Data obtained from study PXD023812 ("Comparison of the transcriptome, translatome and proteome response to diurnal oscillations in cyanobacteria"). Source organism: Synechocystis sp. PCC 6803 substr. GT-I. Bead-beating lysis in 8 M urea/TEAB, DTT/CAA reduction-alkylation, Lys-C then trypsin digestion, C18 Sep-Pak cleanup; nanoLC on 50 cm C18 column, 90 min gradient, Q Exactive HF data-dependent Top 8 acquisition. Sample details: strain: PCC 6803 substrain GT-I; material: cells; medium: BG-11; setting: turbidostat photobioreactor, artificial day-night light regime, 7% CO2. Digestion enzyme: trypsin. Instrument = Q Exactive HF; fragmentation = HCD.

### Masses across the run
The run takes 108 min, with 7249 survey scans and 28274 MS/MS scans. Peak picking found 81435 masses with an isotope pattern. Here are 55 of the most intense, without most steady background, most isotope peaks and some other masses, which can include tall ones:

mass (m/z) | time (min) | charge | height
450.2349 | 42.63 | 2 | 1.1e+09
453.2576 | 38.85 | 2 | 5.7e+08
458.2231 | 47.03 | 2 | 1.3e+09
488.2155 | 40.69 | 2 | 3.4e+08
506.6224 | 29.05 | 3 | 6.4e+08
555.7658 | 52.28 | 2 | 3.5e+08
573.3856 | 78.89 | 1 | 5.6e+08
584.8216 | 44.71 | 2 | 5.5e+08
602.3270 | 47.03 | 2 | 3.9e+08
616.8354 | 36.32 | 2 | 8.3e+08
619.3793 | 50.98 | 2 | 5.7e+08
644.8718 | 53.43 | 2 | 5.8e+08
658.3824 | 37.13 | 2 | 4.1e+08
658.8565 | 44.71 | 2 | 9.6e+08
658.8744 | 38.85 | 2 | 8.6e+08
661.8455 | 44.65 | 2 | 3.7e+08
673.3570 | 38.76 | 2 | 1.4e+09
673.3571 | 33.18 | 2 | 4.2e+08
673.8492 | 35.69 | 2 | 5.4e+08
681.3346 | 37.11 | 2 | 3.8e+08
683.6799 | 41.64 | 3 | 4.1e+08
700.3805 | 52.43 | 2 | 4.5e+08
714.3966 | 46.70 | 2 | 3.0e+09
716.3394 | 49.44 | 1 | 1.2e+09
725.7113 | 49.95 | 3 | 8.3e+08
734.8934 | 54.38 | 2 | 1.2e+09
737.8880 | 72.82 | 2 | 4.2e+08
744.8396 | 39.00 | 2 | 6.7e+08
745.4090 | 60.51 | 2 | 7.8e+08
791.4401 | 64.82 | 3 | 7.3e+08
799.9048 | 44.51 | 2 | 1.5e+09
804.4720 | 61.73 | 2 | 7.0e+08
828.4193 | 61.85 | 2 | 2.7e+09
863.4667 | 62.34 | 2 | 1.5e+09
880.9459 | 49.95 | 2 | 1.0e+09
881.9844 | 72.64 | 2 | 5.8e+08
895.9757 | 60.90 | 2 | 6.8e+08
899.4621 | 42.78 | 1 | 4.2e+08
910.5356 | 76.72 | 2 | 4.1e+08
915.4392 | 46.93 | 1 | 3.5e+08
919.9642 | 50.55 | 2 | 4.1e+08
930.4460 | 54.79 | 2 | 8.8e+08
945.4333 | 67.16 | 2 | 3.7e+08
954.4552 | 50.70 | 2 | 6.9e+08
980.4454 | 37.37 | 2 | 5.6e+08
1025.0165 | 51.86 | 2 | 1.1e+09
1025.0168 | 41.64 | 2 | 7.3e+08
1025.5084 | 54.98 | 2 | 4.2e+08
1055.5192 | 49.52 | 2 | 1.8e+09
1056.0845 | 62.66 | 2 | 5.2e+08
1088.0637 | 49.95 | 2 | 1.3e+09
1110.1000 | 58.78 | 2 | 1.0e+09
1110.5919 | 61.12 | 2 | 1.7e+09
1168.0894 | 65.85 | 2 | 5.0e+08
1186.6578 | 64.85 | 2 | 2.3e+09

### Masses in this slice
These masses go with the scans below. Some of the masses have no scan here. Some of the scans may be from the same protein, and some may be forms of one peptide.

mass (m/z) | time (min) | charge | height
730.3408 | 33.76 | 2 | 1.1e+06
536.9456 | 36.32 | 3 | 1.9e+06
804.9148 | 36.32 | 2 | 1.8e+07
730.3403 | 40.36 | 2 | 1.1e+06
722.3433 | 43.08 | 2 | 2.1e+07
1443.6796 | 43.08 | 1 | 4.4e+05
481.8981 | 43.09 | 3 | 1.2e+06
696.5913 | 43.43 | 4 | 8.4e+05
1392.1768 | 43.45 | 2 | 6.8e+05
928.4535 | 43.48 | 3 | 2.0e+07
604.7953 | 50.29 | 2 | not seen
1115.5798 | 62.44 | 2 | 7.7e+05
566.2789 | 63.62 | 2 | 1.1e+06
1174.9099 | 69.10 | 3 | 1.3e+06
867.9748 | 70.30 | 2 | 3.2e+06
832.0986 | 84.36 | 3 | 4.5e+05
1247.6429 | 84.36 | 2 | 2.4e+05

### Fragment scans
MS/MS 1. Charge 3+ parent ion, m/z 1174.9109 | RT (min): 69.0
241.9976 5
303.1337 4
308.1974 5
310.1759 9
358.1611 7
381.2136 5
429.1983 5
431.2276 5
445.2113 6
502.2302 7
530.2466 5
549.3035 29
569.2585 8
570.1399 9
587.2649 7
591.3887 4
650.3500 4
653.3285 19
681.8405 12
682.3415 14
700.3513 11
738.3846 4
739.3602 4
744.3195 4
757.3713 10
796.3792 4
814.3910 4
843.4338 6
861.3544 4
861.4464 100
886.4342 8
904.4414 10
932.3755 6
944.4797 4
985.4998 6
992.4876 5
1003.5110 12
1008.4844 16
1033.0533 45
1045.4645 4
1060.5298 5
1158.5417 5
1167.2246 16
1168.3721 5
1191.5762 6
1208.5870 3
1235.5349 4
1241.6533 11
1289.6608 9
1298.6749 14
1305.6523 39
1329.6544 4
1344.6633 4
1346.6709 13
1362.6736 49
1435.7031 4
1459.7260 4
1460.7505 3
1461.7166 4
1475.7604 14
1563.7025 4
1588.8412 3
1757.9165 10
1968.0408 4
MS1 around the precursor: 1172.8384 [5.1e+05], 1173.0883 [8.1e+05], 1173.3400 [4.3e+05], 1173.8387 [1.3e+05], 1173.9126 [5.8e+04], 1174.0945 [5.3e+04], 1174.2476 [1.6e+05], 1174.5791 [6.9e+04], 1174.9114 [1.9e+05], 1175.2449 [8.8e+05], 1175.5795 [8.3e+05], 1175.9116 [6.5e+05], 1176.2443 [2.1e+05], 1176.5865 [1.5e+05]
Plausible peptides:
  DLEATGLGFVGMGVSGGEEGALLGPSLM[+15.9949]PGGTPAAYK [99%]
Ion assignments: y_2 at 310.1759, y_3 at 381.2136, y_5 at 549.3035, y_6 at 650.3500, y_9 at 861.4464, y_9(2+) at 431.2276, y_10 at 1008.4844, y_13 at 1305.6523, y_13(2+) at 653.3285, y_14 at 1362.6736, y_14(2+) at 681.8405, y_15 at 1475.7604, y_15(2+) at 738.3846, y_16 at 1588.8412, b_3 at 358.1611, b_4 at 429.1983, b_5 at 530.2466, b_6 at 587.2649, b_7 at 700.3513, b_8 at 757.3713, b_9 at 904.4414, b_10 at 1003.5110, b_11 at 1060.5298, b_12 at 1191.5762, y_9-H2O at 843.4338, y_10-CH4SO at 944.4797, y_13-CH4SO at 1241.6533, y_14-CH4SO at 1298.6749, y_14-H2O at 1344.6633, y_31-H2O(2+) at 1459.7260, b_6-H2O at 569.2585, b_7-H2O at 682.3415, b_8-H2O at 739.3602, b_9-H2O at 886.4342, b_10-H2O at 985.4998, b_14-H2O at 1329.6544, internal PSLM[+15.9949] at 445.2113

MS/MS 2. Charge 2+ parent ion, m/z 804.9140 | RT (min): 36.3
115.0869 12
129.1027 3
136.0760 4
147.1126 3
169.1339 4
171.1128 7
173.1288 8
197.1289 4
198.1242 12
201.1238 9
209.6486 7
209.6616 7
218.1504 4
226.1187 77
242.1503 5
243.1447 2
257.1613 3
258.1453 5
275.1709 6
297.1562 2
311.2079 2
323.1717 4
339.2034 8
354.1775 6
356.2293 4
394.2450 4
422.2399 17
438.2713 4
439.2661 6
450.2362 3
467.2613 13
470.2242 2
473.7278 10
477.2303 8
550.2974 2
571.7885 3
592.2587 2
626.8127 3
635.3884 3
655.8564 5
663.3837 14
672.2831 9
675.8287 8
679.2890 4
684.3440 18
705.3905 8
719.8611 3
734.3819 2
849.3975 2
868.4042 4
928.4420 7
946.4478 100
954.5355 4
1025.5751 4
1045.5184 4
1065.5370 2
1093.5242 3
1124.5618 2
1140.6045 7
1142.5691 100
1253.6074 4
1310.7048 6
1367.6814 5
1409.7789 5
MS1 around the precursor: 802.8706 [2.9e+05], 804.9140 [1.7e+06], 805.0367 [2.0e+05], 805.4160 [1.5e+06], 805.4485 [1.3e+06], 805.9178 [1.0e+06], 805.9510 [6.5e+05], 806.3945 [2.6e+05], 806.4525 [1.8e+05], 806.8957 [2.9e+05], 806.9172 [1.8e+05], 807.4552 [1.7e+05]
Plausible peptides:
  IGAPQPVPGLSDSDQK [99%]
Ion assignments: y_1 at 147.1126, y_2 at 275.1709, y_4 at 477.2303, y_5 at 592.2587, y_6 at 679.2890, y_8 at 849.3975, y_9 at 946.4478, y_9(2+) at 473.7278, y_10 at 1045.5184, y_11 at 1142.5691, y_11(2+) at 571.7885, y_13 at 1367.6814, y_13(2+) at 684.3440, y_14(2+) at 719.8611, b_2 at 171.1128, b_3 at 242.1503, b_4 at 339.2034, b_5 at 467.2613, b_7 at 663.3837, y_1-H2O at 129.1027, y_2-H2O at 257.1613, y_2-NH3 at 258.1453, y_9-H2O at 928.4420, y_11-H2O at 1124.5618, y_12-NH3 at 1253.6074, y_12-H2O(2+) at 626.8127, y_13-NH3(2+) at 675.8287, b_5-NH3 at 450.2362, a_4 at 311.2079, a_5 at 439.2661, a_7 at 635.3884, internal PV-CO at 169.1339, internal LS-CO at 173.1288, internal PV at 197.1289, internal PQ-CO at 198.1242, internal LS at 201.1238, internal PQ at 226.1187, internal APQ at 297.1562, internal PQP at 323.1717, internal GAPQ at 354.1775, internal PQPV at 422.2399, internal PGLSD at 470.2242

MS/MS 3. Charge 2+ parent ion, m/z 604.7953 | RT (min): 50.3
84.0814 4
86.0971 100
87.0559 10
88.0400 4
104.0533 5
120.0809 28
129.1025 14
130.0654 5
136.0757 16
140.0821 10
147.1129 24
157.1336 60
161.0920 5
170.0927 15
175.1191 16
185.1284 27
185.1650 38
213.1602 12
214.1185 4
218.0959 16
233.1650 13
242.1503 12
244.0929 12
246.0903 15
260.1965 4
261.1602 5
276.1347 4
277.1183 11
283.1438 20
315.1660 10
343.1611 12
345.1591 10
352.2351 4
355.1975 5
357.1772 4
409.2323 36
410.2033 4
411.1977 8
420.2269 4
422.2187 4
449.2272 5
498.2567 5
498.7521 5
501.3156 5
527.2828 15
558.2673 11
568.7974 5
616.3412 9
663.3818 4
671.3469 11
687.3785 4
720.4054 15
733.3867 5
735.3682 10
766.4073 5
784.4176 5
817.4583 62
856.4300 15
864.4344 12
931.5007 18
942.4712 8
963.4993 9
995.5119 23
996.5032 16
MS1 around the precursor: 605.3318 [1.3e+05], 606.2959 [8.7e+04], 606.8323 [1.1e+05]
Plausible peptides:
  NMVMEAIAMAK [99%]
Ion assignments: y_1 at 147.1129, y_4 at 420.2269, y_7 at 733.3867, y_8 at 864.4344, y_9 at 963.4993, b_2 at 246.0903, b_3 at 345.1591, y_1-H2O at 129.1025, a_1 at 87.0559, a_2 at 218.0959, immonium K-NH3 at 84.0814, immonium L/I at 86.0971, immonium M at 104.0533

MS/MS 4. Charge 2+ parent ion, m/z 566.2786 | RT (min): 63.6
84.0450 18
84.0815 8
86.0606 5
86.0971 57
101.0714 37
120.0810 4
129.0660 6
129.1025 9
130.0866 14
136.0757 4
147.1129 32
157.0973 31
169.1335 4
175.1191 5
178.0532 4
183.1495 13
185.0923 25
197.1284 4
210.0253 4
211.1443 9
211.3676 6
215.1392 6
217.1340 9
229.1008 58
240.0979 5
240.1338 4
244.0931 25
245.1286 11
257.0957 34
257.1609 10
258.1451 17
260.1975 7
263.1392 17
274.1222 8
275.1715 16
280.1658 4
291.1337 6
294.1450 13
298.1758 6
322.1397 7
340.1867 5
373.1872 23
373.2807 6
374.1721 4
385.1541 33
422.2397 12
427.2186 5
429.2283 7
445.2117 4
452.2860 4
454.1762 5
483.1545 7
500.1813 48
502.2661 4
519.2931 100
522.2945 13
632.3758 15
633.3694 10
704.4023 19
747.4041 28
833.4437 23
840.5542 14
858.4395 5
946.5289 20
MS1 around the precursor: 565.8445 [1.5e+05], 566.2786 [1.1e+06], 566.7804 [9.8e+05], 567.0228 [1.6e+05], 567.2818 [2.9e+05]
Plausible peptides:
  C[+39.9949]LQDLPFQK [75%]
  none of these [25%]
Ion assignments: y_1 at 147.1129, y_2 at 275.1715, y_3 at 422.2397, y_4 at 519.2931, y_5 at 632.3758, y_6 at 747.4041, b_2 at 257.0957, b_3 at 385.1541, b_4 at 500.1813, y_1-H2O at 129.1025, y_1-NH3 at 130.0866, y_2-H2O at 257.1609, y_2-NH3 at 258.1451, y_4-NH3 at 502.2661, y_7-NH3 at 858.4395, y_7-H2O(2+) at 429.2283, b_4-NH3 at 483.1545, a_2 at 229.1008, internal LP-CO at 183.1495, internal LP at 211.1443, internal PF-CO at 217.1340, internal QD at 244.0931, internal PF at 245.1286, internal PFQ at 373.1872, immonium Q-NH3 at 84.0450, immonium K-NH3 at 84.0815, immonium L/I at 86.0971, immonium Q at 101.0714, immonium F at 120.0810

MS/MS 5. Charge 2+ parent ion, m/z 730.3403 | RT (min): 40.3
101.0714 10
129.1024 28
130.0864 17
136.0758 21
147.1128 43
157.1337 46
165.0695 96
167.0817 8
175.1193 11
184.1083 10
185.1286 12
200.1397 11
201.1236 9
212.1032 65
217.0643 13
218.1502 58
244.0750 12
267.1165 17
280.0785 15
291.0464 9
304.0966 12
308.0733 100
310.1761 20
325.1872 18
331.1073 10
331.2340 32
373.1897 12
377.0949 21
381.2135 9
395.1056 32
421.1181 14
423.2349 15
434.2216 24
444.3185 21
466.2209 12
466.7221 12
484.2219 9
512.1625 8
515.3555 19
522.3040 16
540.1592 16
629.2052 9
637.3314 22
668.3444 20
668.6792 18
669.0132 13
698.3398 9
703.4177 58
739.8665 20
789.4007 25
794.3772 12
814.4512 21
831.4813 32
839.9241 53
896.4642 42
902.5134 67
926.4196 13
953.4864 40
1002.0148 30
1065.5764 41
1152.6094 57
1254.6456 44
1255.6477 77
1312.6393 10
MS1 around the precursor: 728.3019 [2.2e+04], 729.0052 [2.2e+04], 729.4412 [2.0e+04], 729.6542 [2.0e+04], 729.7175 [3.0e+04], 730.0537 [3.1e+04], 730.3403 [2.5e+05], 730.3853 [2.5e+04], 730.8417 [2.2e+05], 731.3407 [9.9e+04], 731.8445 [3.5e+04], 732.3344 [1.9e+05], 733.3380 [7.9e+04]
Plausible peptides:
  M[+15.9949]C[+57.0215]SYAQGMALIAK [99%]
Ion assignments: y_1 at 147.1128, y_2 at 218.1502, y_3 at 331.2340, y_4 at 444.3185, y_5 at 515.3555, y_7 at 703.4177, y_8 at 831.4813, y_9 at 902.5134, y_10 at 1065.5764, y_11 at 1152.6094, y_12 at 1312.6393, b_2 at 308.0733, b_3 at 395.1056, b_5 at 629.2052, y_1-H2O at 129.1024, y_1-NH3 at 130.0864, y_2-H2O at 200.1397, y_2-NH3 at 201.1236, y_8-NH3 at 814.4512, b_2-CH4SO at 244.0750, b_3-CH4SO at 331.1073, b_3-H2O at 377.0949, b_4-H2O at 540.1592, a_2 at 280.0785, p-CH4SO(2+) at 698.3398, internal AL-CO at 157.1337, internal AL at 185.1286, internal GMAL at 373.1897, immonium Q at 101.0714, immonium Y at 136.0758

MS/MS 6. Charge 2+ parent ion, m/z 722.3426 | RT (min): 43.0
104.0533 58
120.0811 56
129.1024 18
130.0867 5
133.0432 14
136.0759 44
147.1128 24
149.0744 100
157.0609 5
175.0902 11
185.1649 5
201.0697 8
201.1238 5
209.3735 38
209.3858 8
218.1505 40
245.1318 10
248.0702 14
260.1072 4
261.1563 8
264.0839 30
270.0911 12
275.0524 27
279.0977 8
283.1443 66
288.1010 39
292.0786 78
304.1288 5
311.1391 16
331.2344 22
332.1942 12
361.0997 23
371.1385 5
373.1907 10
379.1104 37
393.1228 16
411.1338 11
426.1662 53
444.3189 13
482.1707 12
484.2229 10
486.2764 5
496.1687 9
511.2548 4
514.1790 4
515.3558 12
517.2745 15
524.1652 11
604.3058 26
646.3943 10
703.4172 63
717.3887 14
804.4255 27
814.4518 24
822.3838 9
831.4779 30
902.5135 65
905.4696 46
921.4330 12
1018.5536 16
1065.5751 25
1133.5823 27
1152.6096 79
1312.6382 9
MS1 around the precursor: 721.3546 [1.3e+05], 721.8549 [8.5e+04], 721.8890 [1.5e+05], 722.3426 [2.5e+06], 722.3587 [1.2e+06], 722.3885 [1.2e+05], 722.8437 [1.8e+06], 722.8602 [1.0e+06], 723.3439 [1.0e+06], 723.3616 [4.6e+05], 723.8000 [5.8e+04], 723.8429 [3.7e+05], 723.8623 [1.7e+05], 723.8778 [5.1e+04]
Compared with scan 5, this peptide measures about 16.00 Da lighter. The peaks in common include scan 5's y_4, y_5, y_7, y_8, y_9, y_10, y_11 and y_12. Shifted by that mass: scan 5's b_2 to 292.0786, b_3 to 379.1104.
Plausible peptides:
  MC[+57.0215]SYAQGMALIAK [99%]
Ion assignments: y_1 at 147.1128, y_2 at 218.1505, y_3 at 331.2344, y_4 at 444.3189, y_5 at 515.3558, y_6 at 646.3943, y_7 at 703.4172, y_8 at 831.4779, y_9 at 902.5135, y_10 at 1065.5751, y_11 at 1152.6096, y_12 at 1312.6382, b_2 at 292.0786, b_3 at 379.1104, y_1-H2O at 129.1024, y_1-NH3 at 130.0867, y_2-NH3 at 201.1238, y_8-NH3 at 814.4518, b_3-H2O at 361.0997, b_4-H2O at 524.1652, a_2 at 264.0839, internal C[+57.0215]S at 248.0702, internal GMA at 260.1072, internal GMAL at 373.1907, internal C[+57.0215]SY-H2O at 393.1228, internal C[+57.0215]SY at 411.1338, internal C[+57.0215]SYA at 482.1707, immonium M at 104.0533, immonium C(cam) at 133.0432, immonium Y at 136.0759

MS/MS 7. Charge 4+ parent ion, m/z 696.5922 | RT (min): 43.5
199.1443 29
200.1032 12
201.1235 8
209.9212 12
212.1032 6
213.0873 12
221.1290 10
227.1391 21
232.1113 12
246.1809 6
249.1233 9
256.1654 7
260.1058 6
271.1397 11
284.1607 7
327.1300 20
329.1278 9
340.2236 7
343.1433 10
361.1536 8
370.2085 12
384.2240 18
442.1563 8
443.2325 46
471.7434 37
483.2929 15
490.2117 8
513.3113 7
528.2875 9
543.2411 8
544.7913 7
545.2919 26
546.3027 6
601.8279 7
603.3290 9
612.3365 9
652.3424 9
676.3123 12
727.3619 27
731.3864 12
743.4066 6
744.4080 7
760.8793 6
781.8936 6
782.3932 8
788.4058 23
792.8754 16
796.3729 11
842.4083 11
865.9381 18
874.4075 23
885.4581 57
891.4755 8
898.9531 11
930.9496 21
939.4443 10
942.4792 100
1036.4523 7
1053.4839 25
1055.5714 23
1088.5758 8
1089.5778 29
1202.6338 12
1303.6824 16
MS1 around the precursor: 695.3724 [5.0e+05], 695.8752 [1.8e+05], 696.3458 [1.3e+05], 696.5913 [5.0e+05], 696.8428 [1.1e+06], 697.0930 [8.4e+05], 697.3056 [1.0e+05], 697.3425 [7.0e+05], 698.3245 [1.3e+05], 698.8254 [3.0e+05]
Plausible peptides:
  IAAQVEDPDNPAC[+57.0215]VTFIGPGGAGHYVK [99%]
Ion assignments: y_2 at 246.1809, y_4 at 546.3027, y_5 at 603.3290, y_7 at 731.3864, y_8 at 788.4058, y_9 at 885.4581, y_9(2+) at 443.2325, y_10 at 942.4792, y_10(2+) at 471.7434, y_11 at 1055.5714, y_11(2+) at 528.2875, y_12 at 1202.6338, y_13 at 1303.6824, y_13(2+) at 652.3424, y_15(2+) at 781.8936, y_17(2+) at 865.9381, b_3 at 256.1654, b_4 at 384.2240, b_5 at 483.2929, b_6 at 612.3365, b_7 at 727.3619, b_9 at 939.4443, b_10 at 1053.4839, b_10-NH3 at 1036.4523, internal AQ at 200.1032, internal VT at 201.1235, internal NP at 212.1032, internal DP at 213.0873, internal TF-CO at 221.1290, internal C[+57.0215]V-CO at 232.1113, internal TF at 249.1233, internal C[+57.0215]V at 260.1058, internal AAQ at 271.1397, internal PDN at 327.1300, internal PAC[+57.0215] at 329.1278, internal C[+57.0215]VT-H2O at 343.1433, internal C[+57.0215]VT at 361.1536, internal AAQV at 370.2085, internal DPDN at 442.1563, internal PAC[+57.0215]VTF at 676.3123, y_15(2+)+i at 782.3932

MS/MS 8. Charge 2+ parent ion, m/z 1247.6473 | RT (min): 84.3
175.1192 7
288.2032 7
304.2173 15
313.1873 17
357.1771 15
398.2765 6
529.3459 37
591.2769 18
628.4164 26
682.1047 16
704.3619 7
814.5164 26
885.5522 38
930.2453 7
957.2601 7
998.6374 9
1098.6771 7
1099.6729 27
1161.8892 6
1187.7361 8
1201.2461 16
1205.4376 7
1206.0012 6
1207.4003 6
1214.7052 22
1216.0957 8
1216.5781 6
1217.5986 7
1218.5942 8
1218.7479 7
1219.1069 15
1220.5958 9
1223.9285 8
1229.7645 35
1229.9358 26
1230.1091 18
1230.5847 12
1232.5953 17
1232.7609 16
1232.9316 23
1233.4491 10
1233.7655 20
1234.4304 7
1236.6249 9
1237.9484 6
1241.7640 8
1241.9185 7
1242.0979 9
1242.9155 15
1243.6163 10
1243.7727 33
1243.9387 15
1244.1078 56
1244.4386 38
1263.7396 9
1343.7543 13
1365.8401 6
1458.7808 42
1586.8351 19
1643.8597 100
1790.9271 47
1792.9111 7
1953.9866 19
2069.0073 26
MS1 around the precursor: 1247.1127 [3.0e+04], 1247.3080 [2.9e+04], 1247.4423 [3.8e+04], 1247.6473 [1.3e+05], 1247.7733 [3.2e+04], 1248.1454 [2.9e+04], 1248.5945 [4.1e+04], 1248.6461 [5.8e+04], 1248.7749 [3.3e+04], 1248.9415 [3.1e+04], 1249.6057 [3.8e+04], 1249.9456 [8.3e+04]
Plausible peptides:
  AIAGLDYFGQDEDTIASVVGALLR [99%]
Ion assignments: y_1 at 175.1192, y_2 at 288.2032, y_5 at 529.3459, y_6 at 628.4164, y_8 at 814.5164, y_9 at 885.5522, y_10 at 998.6374, y_12 at 1214.7052, y_13 at 1343.7543, y_14 at 1458.7808, y_15 at 1586.8351, y_16 at 1643.8597, y_17 at 1790.9271, y_18 at 1953.9866, y_19 at 2069.0073, b_4 at 313.1873, b_7 at 704.3619, internal AGLD at 357.1771

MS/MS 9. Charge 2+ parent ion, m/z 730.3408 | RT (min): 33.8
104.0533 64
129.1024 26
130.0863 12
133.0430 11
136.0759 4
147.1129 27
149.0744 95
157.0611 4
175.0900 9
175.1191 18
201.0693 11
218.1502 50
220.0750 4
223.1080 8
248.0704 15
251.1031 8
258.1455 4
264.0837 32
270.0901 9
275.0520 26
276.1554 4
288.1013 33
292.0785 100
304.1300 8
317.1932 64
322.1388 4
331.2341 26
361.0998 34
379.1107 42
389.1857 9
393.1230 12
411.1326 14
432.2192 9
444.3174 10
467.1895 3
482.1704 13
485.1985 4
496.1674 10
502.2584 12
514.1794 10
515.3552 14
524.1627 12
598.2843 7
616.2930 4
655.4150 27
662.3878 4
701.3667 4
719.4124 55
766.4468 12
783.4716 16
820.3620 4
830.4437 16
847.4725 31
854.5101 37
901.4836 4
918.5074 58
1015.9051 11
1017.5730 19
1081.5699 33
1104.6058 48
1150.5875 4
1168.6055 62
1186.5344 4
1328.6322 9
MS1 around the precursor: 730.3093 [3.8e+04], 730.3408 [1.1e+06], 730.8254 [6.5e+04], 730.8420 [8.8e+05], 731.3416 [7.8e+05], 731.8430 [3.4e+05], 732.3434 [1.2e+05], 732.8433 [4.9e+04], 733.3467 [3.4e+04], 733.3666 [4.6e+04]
Same precursor as scan 5, but 7 min earlier. A modification may sit on another residue here, which would move the fragments between the two sites. The peaks in common include scan 5's y_1, y_2, y_3, y_4 and y_5.
Plausible peptides:
  MC[+57.0215]SYAQGM[+15.9949]ALIAK [99%]
Ion assignments: y_1 at 147.1129, y_2 at 218.1502, y_3 at 331.2341, y_4 at 444.3174, y_5 at 515.3552, y_6 at 662.3878, y_7 at 719.4124, y_8 at 847.4725, y_9 at 918.5074, y_10 at 1081.5699, y_11 at 1168.6055, y_12 at 1328.6322, b_2 at 292.0785, b_3 at 379.1107, y_1-H2O at 129.1024, y_1-NH3 at 130.0863, y_7-CH4SO at 655.4150, y_8-CH4SO at 783.4716, y_8-NH3 at 830.4437, y_9-CH4SO at 854.5101, y_9-NH3 at 901.4836, y_10-CH4SO at 1017.5730, y_11-CH4SO at 1104.6058, y_11-H2O at 1150.5875, b_3-H2O at 361.0998, b_4-H2O at 524.1627, a_2 at 264.0837, internal C[+57.0215]S-CO at 220.0750, internal SY-CO at 223.1080, internal C[+57.0215]S at 248.0704, internal SY at 251.1031, internal SYA-H2O at 304.1300, internal SYA at 322.1388, internal GM[+15.9949]AL at 389.1857, internal C[+57.0215]SY-H2O at 393.1230, internal C[+57.0215]SY at 411.1326, internal C[+57.0215]SYA at 482.1704, immonium M at 104.0533, immonium C(cam) at 133.0430, immonium Y at 136.0759

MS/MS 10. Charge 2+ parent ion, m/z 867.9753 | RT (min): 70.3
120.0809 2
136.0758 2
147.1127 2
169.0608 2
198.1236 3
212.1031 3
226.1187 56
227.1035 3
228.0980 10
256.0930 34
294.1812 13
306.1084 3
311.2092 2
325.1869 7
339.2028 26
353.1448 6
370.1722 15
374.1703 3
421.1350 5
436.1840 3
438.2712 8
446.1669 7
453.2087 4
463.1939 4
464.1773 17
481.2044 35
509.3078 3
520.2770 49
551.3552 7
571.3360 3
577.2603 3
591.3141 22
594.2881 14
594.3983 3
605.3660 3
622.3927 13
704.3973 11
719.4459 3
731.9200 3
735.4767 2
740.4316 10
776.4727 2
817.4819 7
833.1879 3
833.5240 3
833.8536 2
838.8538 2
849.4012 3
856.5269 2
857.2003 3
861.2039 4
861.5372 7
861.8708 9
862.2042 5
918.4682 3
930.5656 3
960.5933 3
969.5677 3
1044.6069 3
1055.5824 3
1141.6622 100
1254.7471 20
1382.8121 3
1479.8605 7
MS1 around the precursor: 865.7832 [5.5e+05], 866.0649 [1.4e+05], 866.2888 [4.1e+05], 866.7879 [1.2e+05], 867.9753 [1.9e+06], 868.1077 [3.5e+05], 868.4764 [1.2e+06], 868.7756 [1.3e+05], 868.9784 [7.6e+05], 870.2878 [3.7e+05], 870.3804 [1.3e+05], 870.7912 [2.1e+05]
Plausible peptides:
  [+26.0157]-DNPQLPNLLLAPEFK [80%]
  none of these [20%]
Ion assignments: y_1 at 147.1127, y_2 at 294.1812, y_4 at 520.2770, y_5 at 591.3141, y_6 at 704.3973, y_7 at 817.4819, y_8 at 930.5656, y_9 at 1044.6069, y_10 at 1141.6622, y_10(2+) at 571.3360, y_11 at 1254.7471, y_12 at 1382.8121, y_13 at 1479.8605, y_13(2+) at 740.4316, b_2 at 256.0930, b_3 at 353.1448, b_4 at 481.2044, b_5 at 594.2881, b_8 at 918.4682, y_13-NH3(2+) at 731.9200, b_4-H2O at 463.1939, b_4-NH3 at 464.1773, b_5-NH3 at 577.2603, a_2 at 228.0980, a_4 at 453.2087, internal PQ-CO at 198.1236, internal NP at 212.1031, internal PQ at 226.1187, internal PE at 227.1035, internal LPN at 325.1869, internal PQL at 339.2028, internal PEF at 374.1703, internal LPNL at 438.2712, internal PNLLL at 551.3552, internal PNLLLA at 622.3927, immonium F at 120.0809

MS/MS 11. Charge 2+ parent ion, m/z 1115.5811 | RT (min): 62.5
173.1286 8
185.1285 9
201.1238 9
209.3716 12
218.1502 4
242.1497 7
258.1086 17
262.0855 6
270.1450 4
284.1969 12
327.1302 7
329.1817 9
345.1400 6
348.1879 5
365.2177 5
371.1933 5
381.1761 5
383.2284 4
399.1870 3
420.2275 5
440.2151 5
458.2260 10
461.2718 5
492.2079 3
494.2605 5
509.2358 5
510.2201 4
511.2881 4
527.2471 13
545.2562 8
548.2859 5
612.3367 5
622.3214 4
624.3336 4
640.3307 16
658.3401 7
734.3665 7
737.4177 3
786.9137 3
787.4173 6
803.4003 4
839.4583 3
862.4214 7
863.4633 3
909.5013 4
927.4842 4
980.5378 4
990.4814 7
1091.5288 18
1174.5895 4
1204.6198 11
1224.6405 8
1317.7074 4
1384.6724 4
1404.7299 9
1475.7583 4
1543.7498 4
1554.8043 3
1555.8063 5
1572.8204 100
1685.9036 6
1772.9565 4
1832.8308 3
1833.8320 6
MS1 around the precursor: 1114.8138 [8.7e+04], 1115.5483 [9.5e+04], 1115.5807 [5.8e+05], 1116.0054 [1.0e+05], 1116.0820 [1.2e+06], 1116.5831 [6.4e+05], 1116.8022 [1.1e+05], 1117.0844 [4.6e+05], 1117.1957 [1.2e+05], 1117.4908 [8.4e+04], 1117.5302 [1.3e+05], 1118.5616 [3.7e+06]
Plausible peptides:
  SLQESLPASLITQQWQAMAK [99%]
Ion assignments: y_2 at 218.1502, y_4 at 420.2275, y_5 at 548.2859, y_6 at 734.3665, y_7 at 862.4214, y_8 at 990.4814, y_9 at 1091.5288, y_10 at 1204.6198, y_11 at 1317.7074, y_12 at 1404.7299, y_13 at 1475.7583, y_14 at 1572.8204, y_14(2+) at 786.9137, y_15 at 1685.9036, b_2 at 201.1238, b_3 at 329.1817, b_4 at 458.2260, b_5 at 545.2562, b_6 at 658.3401, y_14-H2O at 1554.8043, y_14-NH3 at 1555.8063, b_4-H2O at 440.2151, b_5-H2O at 527.2471, b_6-H2O at 640.3307, a_2 at 173.1286, internal LQ at 242.1497, internal QE at 258.1086, internal QES-H2O at 327.1302, internal QES at 345.1400, internal LQE at 371.1933, y_14(2+)+i at 787.4173
Likely co-fragmented peptide: ALVIGGDGYC[+57.0215]GWATALYLSNK [z=2] - b_2 at 185.1285, b_3 at 284.1969, y_3 at 348.1879, y_4 at 461.2718, y_5 at 624.3336, y_6 at 737.4177, y_8 at 909.5013, y_9 at 980.5378, y_17 at 1832.8308

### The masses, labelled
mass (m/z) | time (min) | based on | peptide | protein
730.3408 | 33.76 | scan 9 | MC[+57.0215]SYAQGM[+15.9949]ALIAK | gnd
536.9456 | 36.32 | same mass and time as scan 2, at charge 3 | IGAPQPVPGLSDSDQK | Slr1104 protein (P72748)
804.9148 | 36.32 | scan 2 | IGAPQPVPGLSDSDQK | Slr1104 protein (P72748)
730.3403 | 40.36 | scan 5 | M[+15.9949]C[+57.0215]SYAQGMALIAK | gnd
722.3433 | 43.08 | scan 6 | MC[+57.0215]SYAQGMALIAK | gnd
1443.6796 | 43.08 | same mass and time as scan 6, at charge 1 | MC[+57.0215]SYAQGMALIAK | gnd
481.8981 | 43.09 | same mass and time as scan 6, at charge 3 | MC[+57.0215]SYAQGMALIAK | gnd
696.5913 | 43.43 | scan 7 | IAAQVEDPDNPAC[+57.0215]VTFIGPGGAGHYVK | gnd
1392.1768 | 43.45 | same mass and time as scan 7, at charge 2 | IAAQVEDPDNPAC[+57.0215]VTFIGPGGAGHYVK | gnd
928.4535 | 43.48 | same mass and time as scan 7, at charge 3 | IAAQVEDPDNPAC[+57.0215]VTFIGPGGAGHYVK | gnd
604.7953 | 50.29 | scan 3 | NMVMEAIAMAK | Slr1104 protein (P72748)
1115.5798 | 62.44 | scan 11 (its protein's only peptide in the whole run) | SLQESLPASLITQQWQAMAK | Slr1932 protein (P74484) (rests on one peptide)
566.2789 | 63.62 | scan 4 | C[+39.9949]LQDLPFQK (uncertain) | Slr1104 protein (P72748), if the peptide is right
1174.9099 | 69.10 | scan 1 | DLEATGLGFVGMGVSGGEEGALLGPSLM[+15.9949]PGGTPAAYK | gnd
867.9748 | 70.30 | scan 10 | [+26.0157]-DNPQLPNLLLAPEFK (uncertain) | gnd, if the peptide is right
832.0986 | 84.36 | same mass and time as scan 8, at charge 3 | AIAGLDYFGQDEDTIASVVGALLR | slr0427
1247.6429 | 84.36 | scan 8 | AIAGLDYFGQDEDTIASVVGALLR | slr0427

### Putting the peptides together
- Scans 1, 5, 6, 7 and 9: 3 peptides of 6-phosphogluconate dehydrogenase, decarboxylating (gnd, P52208). These scans cover residues 122-158, 167-193 and 342-354 of its 482 residues. Scan 10 may belong here too.
- Scans 2 and 3: 2 peptides of Slr1104 protein (slr1104, P72748). These scans cover residues 336-351 and 460-470 of its 613 residues. Scan 4 may belong here too.